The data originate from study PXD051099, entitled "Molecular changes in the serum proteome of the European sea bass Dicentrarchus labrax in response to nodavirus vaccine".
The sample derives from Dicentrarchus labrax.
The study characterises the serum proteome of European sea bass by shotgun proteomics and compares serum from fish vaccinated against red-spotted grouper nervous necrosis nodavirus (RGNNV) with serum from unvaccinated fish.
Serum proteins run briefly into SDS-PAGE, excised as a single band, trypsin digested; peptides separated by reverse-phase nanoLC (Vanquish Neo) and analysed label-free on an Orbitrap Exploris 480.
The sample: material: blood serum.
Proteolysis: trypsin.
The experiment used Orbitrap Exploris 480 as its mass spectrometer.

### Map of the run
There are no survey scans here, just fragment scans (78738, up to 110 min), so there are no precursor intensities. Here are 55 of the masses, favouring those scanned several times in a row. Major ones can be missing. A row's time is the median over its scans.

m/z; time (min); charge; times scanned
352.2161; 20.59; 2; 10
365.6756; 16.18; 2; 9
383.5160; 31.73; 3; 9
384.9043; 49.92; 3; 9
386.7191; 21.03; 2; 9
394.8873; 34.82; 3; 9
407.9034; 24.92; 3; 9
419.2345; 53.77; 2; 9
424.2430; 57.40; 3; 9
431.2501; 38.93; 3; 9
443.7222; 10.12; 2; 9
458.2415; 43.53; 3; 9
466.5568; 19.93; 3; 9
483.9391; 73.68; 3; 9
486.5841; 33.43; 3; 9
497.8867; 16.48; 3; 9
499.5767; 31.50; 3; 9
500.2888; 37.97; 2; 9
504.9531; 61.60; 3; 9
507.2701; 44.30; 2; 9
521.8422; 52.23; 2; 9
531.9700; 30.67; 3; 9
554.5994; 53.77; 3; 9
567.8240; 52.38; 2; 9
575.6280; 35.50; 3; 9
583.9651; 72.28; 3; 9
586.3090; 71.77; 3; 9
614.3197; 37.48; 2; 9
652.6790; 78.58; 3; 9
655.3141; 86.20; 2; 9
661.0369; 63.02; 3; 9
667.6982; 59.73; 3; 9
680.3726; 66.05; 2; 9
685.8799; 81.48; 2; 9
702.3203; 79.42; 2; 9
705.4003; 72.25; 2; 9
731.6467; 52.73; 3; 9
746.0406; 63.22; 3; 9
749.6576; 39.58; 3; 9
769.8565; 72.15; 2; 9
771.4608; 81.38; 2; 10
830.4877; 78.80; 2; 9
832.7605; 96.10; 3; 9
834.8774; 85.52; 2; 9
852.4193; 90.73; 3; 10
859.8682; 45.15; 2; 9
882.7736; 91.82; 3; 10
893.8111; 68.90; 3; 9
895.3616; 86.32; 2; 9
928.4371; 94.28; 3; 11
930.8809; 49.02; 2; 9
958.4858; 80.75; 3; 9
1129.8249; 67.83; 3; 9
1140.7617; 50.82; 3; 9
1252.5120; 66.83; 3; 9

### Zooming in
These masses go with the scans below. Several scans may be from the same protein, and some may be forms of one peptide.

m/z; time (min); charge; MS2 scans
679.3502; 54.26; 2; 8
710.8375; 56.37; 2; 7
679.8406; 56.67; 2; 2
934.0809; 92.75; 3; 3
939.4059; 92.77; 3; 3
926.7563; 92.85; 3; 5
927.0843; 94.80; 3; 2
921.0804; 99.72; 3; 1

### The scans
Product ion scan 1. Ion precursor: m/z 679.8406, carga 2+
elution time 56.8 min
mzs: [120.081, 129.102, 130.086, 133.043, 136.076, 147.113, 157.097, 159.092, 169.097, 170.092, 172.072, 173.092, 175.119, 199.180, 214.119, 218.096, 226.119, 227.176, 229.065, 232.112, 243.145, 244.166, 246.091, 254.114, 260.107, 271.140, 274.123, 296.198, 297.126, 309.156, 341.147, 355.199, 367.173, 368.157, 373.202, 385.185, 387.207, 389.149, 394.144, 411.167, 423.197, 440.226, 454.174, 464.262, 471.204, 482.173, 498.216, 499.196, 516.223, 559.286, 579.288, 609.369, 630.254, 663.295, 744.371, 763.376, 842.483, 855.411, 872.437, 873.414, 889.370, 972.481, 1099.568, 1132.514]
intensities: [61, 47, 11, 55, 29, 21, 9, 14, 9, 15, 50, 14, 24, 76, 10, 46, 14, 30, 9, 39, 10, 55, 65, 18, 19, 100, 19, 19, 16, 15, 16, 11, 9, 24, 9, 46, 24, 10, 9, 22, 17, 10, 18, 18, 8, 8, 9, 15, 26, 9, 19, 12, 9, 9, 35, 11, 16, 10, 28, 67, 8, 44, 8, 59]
Assignments:
| m/z | ion |
|---|---|
| 129.102 | y_1-H2O |
| 130.086 | y_1-NH3 |
| 133.043 | C(cam) immonium |
| 147.113 | y_1 |
| 159.092 | W immonium |
| 199.180 | a_2 |
| 227.176 | b_2 |
| 244.166 | y_2 |
| 355.199 | y_3-H2O |
| 387.207 | b_3 |
| 389.149 | internal C[+57.0215]VE |
| 559.286 | y_4 |
| 744.371 | y_6 |
| 855.411 | y_7-H2O |
| 873.414 | y_7 |
| 972.481 | y_8 |
| 1132.514 | y_9 |
Assignment: ILC[+57.0215]VEGQWQ[+0.9840]PK (prob. 98%)

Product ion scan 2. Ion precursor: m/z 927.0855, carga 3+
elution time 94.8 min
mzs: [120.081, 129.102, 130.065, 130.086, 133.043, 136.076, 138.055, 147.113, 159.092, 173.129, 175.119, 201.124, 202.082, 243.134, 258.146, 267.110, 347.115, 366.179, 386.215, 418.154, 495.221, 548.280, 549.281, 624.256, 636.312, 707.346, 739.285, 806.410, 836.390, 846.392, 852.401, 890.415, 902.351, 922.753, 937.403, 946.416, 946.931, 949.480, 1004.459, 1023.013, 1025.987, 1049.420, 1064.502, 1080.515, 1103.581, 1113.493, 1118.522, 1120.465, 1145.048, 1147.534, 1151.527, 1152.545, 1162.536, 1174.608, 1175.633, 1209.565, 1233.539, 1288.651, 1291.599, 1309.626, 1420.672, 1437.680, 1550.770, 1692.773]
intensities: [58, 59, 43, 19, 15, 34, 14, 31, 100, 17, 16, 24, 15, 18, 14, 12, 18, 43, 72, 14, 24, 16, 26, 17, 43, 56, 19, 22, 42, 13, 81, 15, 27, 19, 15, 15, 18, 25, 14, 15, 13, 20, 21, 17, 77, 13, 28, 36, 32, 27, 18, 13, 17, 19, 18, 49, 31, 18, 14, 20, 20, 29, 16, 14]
Assignments:
| m/z | ion |
|---|---|
| 120.081 | F immonium |
| 136.076 | Y immonium |
| 175.119 | y_1 |
| 386.215 | y_4 |
| 549.281 | y_5 |
| 636.312 | y_6 |
| 707.346 | y_7 |
| 836.390 | y_8 |
| 949.480 | y_9 |
| 1064.502 | y_10 |
| 1151.527 | y_11 |
Assignment: QFLEGPLYDSN[+0.9840]FDTSDLEASYPGGR (prob. 50%); Q[+0.9840]FLEGPLYDSNFDTSDLEASYPGGR (prob. 20%); QFLEGPLYDSNFDTSDLEASYPGGR at M+1 (prob. 15%)

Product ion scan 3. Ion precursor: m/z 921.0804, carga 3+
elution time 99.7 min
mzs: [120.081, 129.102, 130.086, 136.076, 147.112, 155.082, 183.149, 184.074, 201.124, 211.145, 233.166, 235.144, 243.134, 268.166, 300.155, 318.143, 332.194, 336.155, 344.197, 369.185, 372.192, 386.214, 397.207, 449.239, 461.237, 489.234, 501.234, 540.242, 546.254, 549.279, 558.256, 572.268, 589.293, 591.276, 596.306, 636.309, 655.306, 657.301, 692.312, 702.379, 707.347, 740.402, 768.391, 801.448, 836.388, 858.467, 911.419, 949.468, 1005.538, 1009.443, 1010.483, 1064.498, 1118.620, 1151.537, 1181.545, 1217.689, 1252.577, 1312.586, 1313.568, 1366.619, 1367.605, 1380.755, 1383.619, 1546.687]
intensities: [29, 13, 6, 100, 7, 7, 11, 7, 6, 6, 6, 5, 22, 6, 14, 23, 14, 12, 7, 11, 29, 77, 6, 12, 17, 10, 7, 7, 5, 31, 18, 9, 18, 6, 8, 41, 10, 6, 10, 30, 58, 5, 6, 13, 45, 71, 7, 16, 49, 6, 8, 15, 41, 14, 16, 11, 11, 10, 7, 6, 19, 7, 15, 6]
Assignments:
| m/z | ion |
|---|---|
| 120.081 | F immonium |
| 136.076 | Y immonium |
| 155.082 | internal GP |
| 183.149 | internal PL-CO |
| 211.145 | internal PL |
| 243.134 | internal LE |
| 268.166 | internal GPL |
| 300.155 | internal LEG |
| 318.143 | internal YPG |
| 344.197 | a_3 |
| 369.185 | y_4-NH3 |
| 372.192 | b_3 |
| 386.214 | y_4 |
| 397.207 | internal LEGP |
| 489.234 | internal PLYD |
| 501.234 | b_4 |
| 540.242 | b_5-H2O |
| 549.279 | y_5 |
| 558.256 | b_5 |
| 636.309 | y_6 |
| 655.306 | b_6 |
| 707.347 | y_7 |
| 740.402 | a_7 |
| 768.391 | b_7 |
| 836.388 | y_8 |
| 949.468 | y_9 |
| 1064.498 | y_10 |
| 1151.537 | y_11 |
| 1252.577 | y_12 |
| 1367.605 | y_13 |
Assignment: [-17.0265]-QFLEGPLYDSNFDTSDLEASYPGGR (prob. 99%)
Likely interfering peptide: ATYLFGEEVNGMAYVLFGVIQEGQK (3+, m/z 921.80): y_1 147.112, y_3 332.194, b_3 336.155, b_4 449.239, y_4 461.237, y_5 589.293, b_5 596.306, y_6 702.379, y_7 801.448, y_8 858.467, b_8 911.419, y_9 1005.538, b_9 1010.483, y_10 1118.620, b_11 1181.545, y_11 1217.689, b_12 1312.586, y_12 1380.755, b_13 1383.619, b_14 1546.687

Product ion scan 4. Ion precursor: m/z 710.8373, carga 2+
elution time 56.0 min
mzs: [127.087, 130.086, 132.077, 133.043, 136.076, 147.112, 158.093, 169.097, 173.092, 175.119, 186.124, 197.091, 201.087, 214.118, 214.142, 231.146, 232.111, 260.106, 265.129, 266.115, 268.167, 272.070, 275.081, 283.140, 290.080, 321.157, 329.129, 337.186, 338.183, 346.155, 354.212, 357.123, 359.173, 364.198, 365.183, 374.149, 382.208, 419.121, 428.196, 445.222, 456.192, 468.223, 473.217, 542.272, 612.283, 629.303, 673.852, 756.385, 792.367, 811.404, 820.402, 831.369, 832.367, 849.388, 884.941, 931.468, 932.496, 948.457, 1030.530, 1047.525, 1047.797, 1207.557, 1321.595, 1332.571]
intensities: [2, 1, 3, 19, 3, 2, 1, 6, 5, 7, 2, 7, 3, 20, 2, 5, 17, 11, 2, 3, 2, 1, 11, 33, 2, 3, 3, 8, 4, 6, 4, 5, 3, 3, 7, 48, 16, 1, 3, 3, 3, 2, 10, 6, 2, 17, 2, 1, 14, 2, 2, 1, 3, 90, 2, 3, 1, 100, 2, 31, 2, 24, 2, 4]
Assignments:
| m/z | ion |
|---|---|
| 133.043 | C(cam) immonium |
| 136.076 | Y immonium |
| 158.093 | y_1-NH3 |
| 175.119 | y_1 |
| 186.124 | a_2 |
| 197.091 | b_2-NH3 |
| 214.118 | b_2 |
| 232.111 | internal C[+57.0215]V-CO |
| 260.106 | internal C[+57.0215]V |
| 275.081 | internal NC[+57.0215] |
| 321.157 | y_2-NH3 |
| 338.183 | y_2 |
| 346.155 | a_3 |
| 357.123 | b_3-NH3 |
| 359.173 | internal C[+57.0215]VV |
| 374.149 | b_3 |
| 445.222 | a_4 |
| 456.192 | b_4-NH3 |
| 468.223 | y_3-NH3 |
| 473.217 | b_4 |
| 542.272 | y_4 |
| 612.283 | b_6-NH3 |
| 629.303 | b_6 |
| 792.367 | b_7 |
| 832.367 | y_7-NH3 |
| 849.388 | y_7 |
| 948.457 | y_8 |
| 1047.525 | y_9 |
| 1207.557 | y_10 |
| 1321.595 | y_11 |
Assignment: VNC[+57.0215]VVGYSGFYR (prob. 99%)

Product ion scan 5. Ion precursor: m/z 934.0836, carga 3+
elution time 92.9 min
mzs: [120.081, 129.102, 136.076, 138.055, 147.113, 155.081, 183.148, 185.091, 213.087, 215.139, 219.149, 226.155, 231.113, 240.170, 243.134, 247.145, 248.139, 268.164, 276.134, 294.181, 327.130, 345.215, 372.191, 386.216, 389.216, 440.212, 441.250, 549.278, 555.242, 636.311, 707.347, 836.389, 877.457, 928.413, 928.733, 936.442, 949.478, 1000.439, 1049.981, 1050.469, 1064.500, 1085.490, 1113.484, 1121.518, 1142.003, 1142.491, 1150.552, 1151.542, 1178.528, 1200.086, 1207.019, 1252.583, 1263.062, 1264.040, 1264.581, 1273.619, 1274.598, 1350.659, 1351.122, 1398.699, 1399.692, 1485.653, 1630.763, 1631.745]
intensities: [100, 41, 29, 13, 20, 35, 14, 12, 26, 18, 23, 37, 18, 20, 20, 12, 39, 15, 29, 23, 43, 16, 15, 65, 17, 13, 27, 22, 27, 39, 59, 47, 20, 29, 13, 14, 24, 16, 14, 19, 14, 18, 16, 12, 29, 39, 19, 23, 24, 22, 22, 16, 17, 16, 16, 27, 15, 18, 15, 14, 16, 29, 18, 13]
Compared with scan 3, the neutral mass is about 39.01 Da heavier. Recurring here: that scan's y_5, y_6, y_7, y_8, y_9, y_10, y_11 and y_12.
Assignments:
| m/z | ion |
|---|---|
| 120.081 | F immonium |
| 136.076 | Y immonium |
| 155.081 | internal GP |
| 215.139 | internal LE-CO |
| 243.134 | internal LE |
| 248.139 | a_2 |
| 268.164 | internal GPL |
| 276.134 | b_2 |
| 372.191 | b_3-NH3 |
| 386.216 | y_4 |
| 389.216 | b_3 |
| 549.278 | y_5 |
| 636.311 | y_6 |
| 707.347 | y_7 |
| 836.389 | y_8 |
| 928.413 | prec-NH3+++ |
| 949.478 | y_9 |
| 1064.500 | y_10 |
| 1113.484 | y_20++ |
| 1142.003 | y_21++ |
| 1150.552 | b_10 |
| 1151.542 | y_11 |
| 1252.583 | y_12 |
| 1263.062 | y_23++ |
| 1264.581 | b_11 |
Assignment: QFLEGPLYDSNFDTSDLEASYPGGR, carrying a sodium ion in place of a proton (+21.982 Da) at an undetermined site (prob. 90%)

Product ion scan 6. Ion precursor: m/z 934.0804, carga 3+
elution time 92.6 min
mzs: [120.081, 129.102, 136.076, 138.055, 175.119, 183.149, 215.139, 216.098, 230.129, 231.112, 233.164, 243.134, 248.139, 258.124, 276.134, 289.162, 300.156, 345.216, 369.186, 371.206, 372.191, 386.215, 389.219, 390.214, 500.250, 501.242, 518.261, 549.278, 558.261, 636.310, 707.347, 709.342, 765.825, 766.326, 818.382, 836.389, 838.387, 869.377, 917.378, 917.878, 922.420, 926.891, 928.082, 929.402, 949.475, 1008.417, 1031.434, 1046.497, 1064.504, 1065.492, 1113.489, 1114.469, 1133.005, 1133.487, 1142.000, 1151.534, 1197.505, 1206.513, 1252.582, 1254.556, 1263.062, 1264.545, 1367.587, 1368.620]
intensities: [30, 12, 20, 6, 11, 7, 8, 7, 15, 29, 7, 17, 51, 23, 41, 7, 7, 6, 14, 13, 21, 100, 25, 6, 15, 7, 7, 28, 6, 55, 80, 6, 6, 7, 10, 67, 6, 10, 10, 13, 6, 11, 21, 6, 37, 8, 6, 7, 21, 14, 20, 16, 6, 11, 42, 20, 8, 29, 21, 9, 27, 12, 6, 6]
Same precursor as scan 5 and at about the same time. A modification may sit on another residue here, which would move the fragments between the two sites. Recurring here: that scan's y_8, y_9, y_10, y_11, y_12, y_20++, y_21++ and y_23++.
Assignments:
| m/z | ion |
|---|---|
| 120.081 | F immonium |
| 136.076 | Y immonium |
| 175.119 | y_1 |
| 215.139 | internal LE-CO |
| 243.134 | internal LE |
| 248.139 | a_2 |
| 258.124 | b_2-H2O |
| 276.134 | b_2 |
| 289.162 | y_3 |
| 300.156 | internal LEG |
| 369.186 | y_4-NH3 |
| 371.206 | b_3-H2O |
| 372.191 | b_3-NH3 |
| 386.215 | y_4 |
| 389.219 | b_3 |
| 500.250 | b_4-H2O |
| 518.261 | b_4 |
| 549.278 | y_5 |
| 558.261 | b_5-NH3 |
| 636.310 | y_6 |
| 707.347 | y_7 |
| 818.382 | y_8-H2O |
| 836.389 | y_8 |
| 917.878 | y_17-H2O++ |
| 926.891 | y_17++ |
| 928.082 | prec-H2O+++ |
| 949.475 | y_9 |
| 1008.417 | y_18++ |
| 1046.497 | y_10-H2O |
| 1064.504 | y_10 |
| 1113.489 | y_20++ |
| 1133.487 | y_21-NH3++ |
| 1142.000 | y_21++ |
| 1151.534 | y_11 |
| 1197.505 | y_22-H2O++ |
| 1206.513 | y_22++ |
| 1252.582 | y_12 |
| 1254.556 | y_23-NH3++ |
| 1263.062 | y_23++ |
Assignment: QFLEGPLYDSNFDTSDLEASYPGGR with a sodium ion in place of a proton (+21.982 Da); the site is not settled (prob. 90%)

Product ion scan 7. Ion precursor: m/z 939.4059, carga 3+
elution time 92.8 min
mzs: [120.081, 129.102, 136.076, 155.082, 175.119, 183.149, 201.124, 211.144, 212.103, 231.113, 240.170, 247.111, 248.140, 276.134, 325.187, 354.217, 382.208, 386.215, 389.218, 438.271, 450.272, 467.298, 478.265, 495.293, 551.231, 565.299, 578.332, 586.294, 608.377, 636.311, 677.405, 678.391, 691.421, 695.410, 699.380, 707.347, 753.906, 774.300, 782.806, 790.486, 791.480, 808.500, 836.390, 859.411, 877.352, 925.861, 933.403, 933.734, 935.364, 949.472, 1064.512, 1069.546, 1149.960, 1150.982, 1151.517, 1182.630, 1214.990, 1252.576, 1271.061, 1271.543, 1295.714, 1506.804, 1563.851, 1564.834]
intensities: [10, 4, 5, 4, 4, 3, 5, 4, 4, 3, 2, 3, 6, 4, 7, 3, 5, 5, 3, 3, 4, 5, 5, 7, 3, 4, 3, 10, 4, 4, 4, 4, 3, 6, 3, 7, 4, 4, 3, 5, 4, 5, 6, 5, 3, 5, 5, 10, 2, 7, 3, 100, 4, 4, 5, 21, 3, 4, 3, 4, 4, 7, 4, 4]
Relative to scan 5, this peptide measures about 15.97 Da heavier. The peaks in common include that scan's b_3, y_4, y_6, y_7, y_8, y_9, y_10 and y_12.
Assignments:
| m/z | ion |
|---|---|
| 120.081 | F immonium |
| 136.076 | Y immonium |
| 175.119 | y_1 |
| 212.103 | internal PGG |
| 248.140 | a_2 |
| 276.134 | b_2 |
| 386.215 | y_4 |
| 389.218 | b_3 |
| 636.311 | y_6 |
| 707.347 | y_7 |
| 836.390 | y_8 |
| 925.861 | y_17-H2O++ |
| 933.403 | prec-H2O+++ |
| 933.734 | prec-NH3+++ |
| 949.472 | y_9 |
| 1064.512 | y_10 |
| 1252.576 | y_12 |
Assignment: QFLEGPLYDSNFDTSDLEASYPGGR + a calcium ion in place of two protons (+37.947 Da) (site open) (prob. 90%)

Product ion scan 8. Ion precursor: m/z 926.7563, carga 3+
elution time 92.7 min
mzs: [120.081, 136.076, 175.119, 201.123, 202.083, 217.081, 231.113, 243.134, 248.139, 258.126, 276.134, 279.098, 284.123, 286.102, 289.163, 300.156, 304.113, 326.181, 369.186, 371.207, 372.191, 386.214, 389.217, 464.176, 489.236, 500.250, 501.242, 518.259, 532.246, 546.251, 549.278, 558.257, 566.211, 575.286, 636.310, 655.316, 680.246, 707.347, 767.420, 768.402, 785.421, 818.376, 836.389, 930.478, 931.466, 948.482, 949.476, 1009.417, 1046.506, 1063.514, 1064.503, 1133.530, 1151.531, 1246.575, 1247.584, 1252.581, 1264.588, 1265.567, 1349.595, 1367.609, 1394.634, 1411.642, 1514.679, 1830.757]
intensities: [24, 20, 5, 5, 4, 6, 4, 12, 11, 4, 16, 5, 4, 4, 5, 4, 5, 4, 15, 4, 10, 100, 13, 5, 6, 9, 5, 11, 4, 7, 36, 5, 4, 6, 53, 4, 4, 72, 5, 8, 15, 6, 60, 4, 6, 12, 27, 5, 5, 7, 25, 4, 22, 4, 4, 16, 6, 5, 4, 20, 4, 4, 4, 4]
Against scan 3, the neutral mass is about 17.03 Da heavier. The peaks in common include scan 3's y_6, y_7, y_8, y_9, y_10, y_11, y_12 and y_13. Shifted by that mass: scan 3's b_3 to 389.217, b_4 to 518.259, b_5 to 575.286, b_7 to 785.421.
Assignments:
| m/z | ion |
|---|---|
| 120.081 | F immonium |
| 136.076 | Y immonium |
| 175.119 | y_1 |
| 202.083 | internal SN |
| 217.081 | internal DT |
| 243.134 | internal LE |
| 248.139 | a_2 |
| 258.126 | b_2-H2O |
| 276.134 | b_2 |
| 279.098 | internal YD |
| 284.123 | internal EGP |
| 286.102 | internal DTS-H2O |
| 289.163 | y_3 |
| 300.156 | internal LEG |
| 304.113 | internal DTS |
| 369.186 | y_4-NH3 |
| 371.207 | b_3-H2O |
| 372.191 | b_3-NH3 |
| 386.214 | y_4 |
| 389.217 | b_3 |
| 464.176 | internal DSNF |
| 489.236 | internal PLYD |
| 500.250 | b_4-H2O |
| 518.259 | b_4 |
| 532.246 | y_5-NH3 |
| 549.278 | y_5 |
| 558.257 | b_5-NH3 |
| 575.286 | b_5 |
| 636.310 | y_6 |
| 655.316 | b_6-NH3 |
| 707.347 | y_7 |
| 768.402 | b_7-NH3 |
| 785.421 | b_7 |
| 818.376 | y_8-H2O |
| 836.389 | y_8 |
| 930.478 | b_8-H2O |
| 931.466 | b_8-NH3 |
| 948.482 | b_8 |
| 949.476 | y_9 |
| 1063.514 | b_9 |
| 1064.503 | y_10 |
| 1133.530 | b_10-NH3 |
| 1151.531 | y_11 |
| 1246.575 | b_11-H2O |
| 1247.584 | b_11-H2O M+1 |
| 1252.581 | y_12 |
| 1264.588 | b_11 |
| 1349.595 | y_13-H2O |
| 1367.609 | y_13 |
| 1394.634 | b_12-NH3 |
| 1411.642 | b_12 |
| 1514.679 | y_14 |
| 1830.757 | y_17 |
Assignment: QFLEGPLYDSNFDTSDLEASYPGGR (prob. 99%)

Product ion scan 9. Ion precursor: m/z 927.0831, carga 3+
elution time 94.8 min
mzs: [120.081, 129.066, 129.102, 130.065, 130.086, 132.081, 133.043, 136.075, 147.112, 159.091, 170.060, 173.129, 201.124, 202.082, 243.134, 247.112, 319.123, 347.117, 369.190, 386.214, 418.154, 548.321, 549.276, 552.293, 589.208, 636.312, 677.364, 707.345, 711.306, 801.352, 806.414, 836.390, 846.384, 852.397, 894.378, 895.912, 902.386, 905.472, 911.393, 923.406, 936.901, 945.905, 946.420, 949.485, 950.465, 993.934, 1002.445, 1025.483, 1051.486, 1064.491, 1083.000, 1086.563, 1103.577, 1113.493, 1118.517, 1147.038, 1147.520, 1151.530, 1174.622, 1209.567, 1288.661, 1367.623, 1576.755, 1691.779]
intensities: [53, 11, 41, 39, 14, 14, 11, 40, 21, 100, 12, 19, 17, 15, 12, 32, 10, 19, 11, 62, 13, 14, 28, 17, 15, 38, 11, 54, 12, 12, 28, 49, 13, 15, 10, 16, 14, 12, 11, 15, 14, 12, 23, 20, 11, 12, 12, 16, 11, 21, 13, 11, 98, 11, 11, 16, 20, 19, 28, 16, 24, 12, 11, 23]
Against scan 8, the neutral mass is about 0.98 Da heavier. The peaks in common include scan 8's y_5, y_6, y_7, y_8, y_9, y_10, y_11 and y_13.
Assignments:
| m/z | ion |
|---|---|
| 120.081 | F immonium |
| 136.075 | Y immonium |
| 369.190 | y_4-NH3 |
| 386.214 | y_4 |
| 549.276 | y_5 |
| 636.312 | y_6 |
| 707.345 | y_7 |
| 836.390 | y_8 |
| 949.485 | y_9 |
| 1064.491 | y_10 |
| 1151.530 | y_11 |
| 1367.623 | y_13 |
Assignment: QFLEGPLYDSN[+0.9840]FDTSDLEASYPGGR (prob. 65%); Q[+0.9840]FLEGPLYDSNFDTSDLEASYPGGR (prob. 15%)

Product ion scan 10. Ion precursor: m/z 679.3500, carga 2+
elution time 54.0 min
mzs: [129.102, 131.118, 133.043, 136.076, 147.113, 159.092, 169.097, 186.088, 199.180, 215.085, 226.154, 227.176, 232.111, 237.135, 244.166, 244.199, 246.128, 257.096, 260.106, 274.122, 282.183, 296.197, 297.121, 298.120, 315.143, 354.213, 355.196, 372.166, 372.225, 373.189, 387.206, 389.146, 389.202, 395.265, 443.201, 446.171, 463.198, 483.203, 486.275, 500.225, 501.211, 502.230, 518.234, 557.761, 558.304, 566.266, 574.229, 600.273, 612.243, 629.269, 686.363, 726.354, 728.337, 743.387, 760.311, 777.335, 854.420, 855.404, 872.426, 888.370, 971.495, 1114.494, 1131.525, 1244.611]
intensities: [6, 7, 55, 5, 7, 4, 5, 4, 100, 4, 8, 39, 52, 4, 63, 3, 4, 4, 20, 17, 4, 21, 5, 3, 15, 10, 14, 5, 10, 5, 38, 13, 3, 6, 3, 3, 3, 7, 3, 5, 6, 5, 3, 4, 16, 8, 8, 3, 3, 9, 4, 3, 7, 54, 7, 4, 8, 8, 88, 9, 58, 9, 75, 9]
Relative to scan 1, this peptide measures about 0.98 Da lighter. The peaks in common include that scan's b_2, b_3, y_1 and y_2. Shifted by that mass: that scan's y_4 to 558.304, y_6 to 743.387, y_7 to 872.426, y_8 to 971.495, y_9 to 1131.525.
Assignments:
| m/z | ion |
|---|---|
| 129.102 | y_1-H2O |
| 133.043 | C(cam) immonium |
| 147.113 | y_1 |
| 159.092 | W immonium |
| 186.088 | internal GQ |
| 199.180 | a_2 |
| 226.154 | y_2-H2O |
| 227.176 | b_2 |
| 232.111 | internal C[+57.0215]V-CO |
| 244.166 | y_2 |
| 246.128 | internal LC[+57.0215]-CO |
| 260.106 | internal C[+57.0215]V |
| 274.122 | internal LC[+57.0215] |
| 315.143 | internal QW |
| 354.213 | y_3-H2O |
| 355.196 | y_3-NH3 |
| 372.166 | internal GQW |
| 372.225 | y_3 |
| 373.189 | internal LC[+57.0215]V |
| 387.206 | b_3 |
| 443.201 | internal QWQ |
| 446.171 | internal C[+57.0215]VEG |
| 486.275 | b_4 |
| 500.225 | internal GQWQ |
| 501.211 | internal EGQW |
| 502.230 | internal LC[+57.0215]VE |
| 558.304 | y_4 |
| 566.266 | y_9++ |
| 686.363 | y_5 |
| 726.354 | y_6-NH3 |
| 743.387 | y_6 |
| 854.420 | y_7-H2O |
| 855.404 | y_7-NH3 |
| 872.426 | y_7 |
| 971.495 | y_8 |
| 1114.494 | y_9-NH3 |
| 1131.525 | y_9 |
| 1244.611 | y_10 |
Assignment: ILC[+57.0215]VEGQWQPK (prob. 99%)

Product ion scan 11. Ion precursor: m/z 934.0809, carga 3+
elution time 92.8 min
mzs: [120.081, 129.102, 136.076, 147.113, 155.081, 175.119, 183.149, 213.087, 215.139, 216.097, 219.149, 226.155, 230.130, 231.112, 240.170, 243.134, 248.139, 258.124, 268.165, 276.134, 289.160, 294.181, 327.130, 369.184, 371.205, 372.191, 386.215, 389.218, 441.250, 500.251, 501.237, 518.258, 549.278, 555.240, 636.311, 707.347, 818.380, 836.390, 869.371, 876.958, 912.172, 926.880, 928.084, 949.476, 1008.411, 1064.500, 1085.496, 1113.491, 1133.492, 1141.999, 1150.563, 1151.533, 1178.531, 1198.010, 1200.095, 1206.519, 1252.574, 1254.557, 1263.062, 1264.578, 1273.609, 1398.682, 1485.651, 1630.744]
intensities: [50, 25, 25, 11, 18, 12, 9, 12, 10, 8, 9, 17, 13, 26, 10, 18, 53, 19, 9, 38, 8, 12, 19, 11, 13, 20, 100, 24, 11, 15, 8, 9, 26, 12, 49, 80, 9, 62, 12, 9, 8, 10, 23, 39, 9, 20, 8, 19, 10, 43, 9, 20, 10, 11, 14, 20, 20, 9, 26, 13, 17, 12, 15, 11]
Same neutral mass and time as scan 6, whose y_11, y_12, y_17++, y_18++, y_20++, y_21++, y_22++ and y_23++ recur. So this is probably the same peptide, though this scan can't settle it alone.
Assignments: no ion series assigned
Assignment: no reliable match

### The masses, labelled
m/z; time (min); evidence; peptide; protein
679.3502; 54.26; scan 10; ILC[+57.0215]VEGQWQPK; Sushi domain-containing protein (A0A8C4NNZ1)
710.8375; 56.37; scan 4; VNC[+57.0215]VVGYSGFYR; Sushi domain-containing protein (A0A8C4NNZ1)
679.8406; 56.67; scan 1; ILC[+57.0215]VEGQWQ[+0.9840]PK; Sushi domain-containing protein (A0A8C4NNZ1)
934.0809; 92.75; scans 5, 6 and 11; QFLEGPLYDSNFDTSDLEASYPGGR + a sodium ion in place of a proton (+21.982 Da) (site open); Sushi domain-containing protein (A0A8C4NNZ1)
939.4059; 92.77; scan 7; QFLEGPLYDSNFDTSDLEASYPGGR and a calcium ion in place of two protons (+37.947 Da), position not fixed by the fragments; Sushi domain-containing protein (A0A8C4NNZ1)
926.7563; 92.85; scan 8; QFLEGPLYDSNFDTSDLEASYPGGR; Sushi domain-containing protein (A0A8C4NNZ1)
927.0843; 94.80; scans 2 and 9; QFLEGPLYDSN[+0.9840]FDTSDLEASYPGGR (uncertain); Sushi domain-containing protein (A0A8C4NNZ1), if the peptide is right
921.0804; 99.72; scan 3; [-17.0265]-QFLEGPLYDSNFDTSDLEASYPGGR; Sushi domain-containing protein (A0A8C4NNZ1)

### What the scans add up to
- Scans 1, 2, 3, 4, 5, 6, 7, 8 and 10: 3 peptides of Sushi domain-containing protein (A0A8C4NNZ1). These scans cover residues 29-53 and 57-79 of its 1129 residues. Scan 9 may belong here too.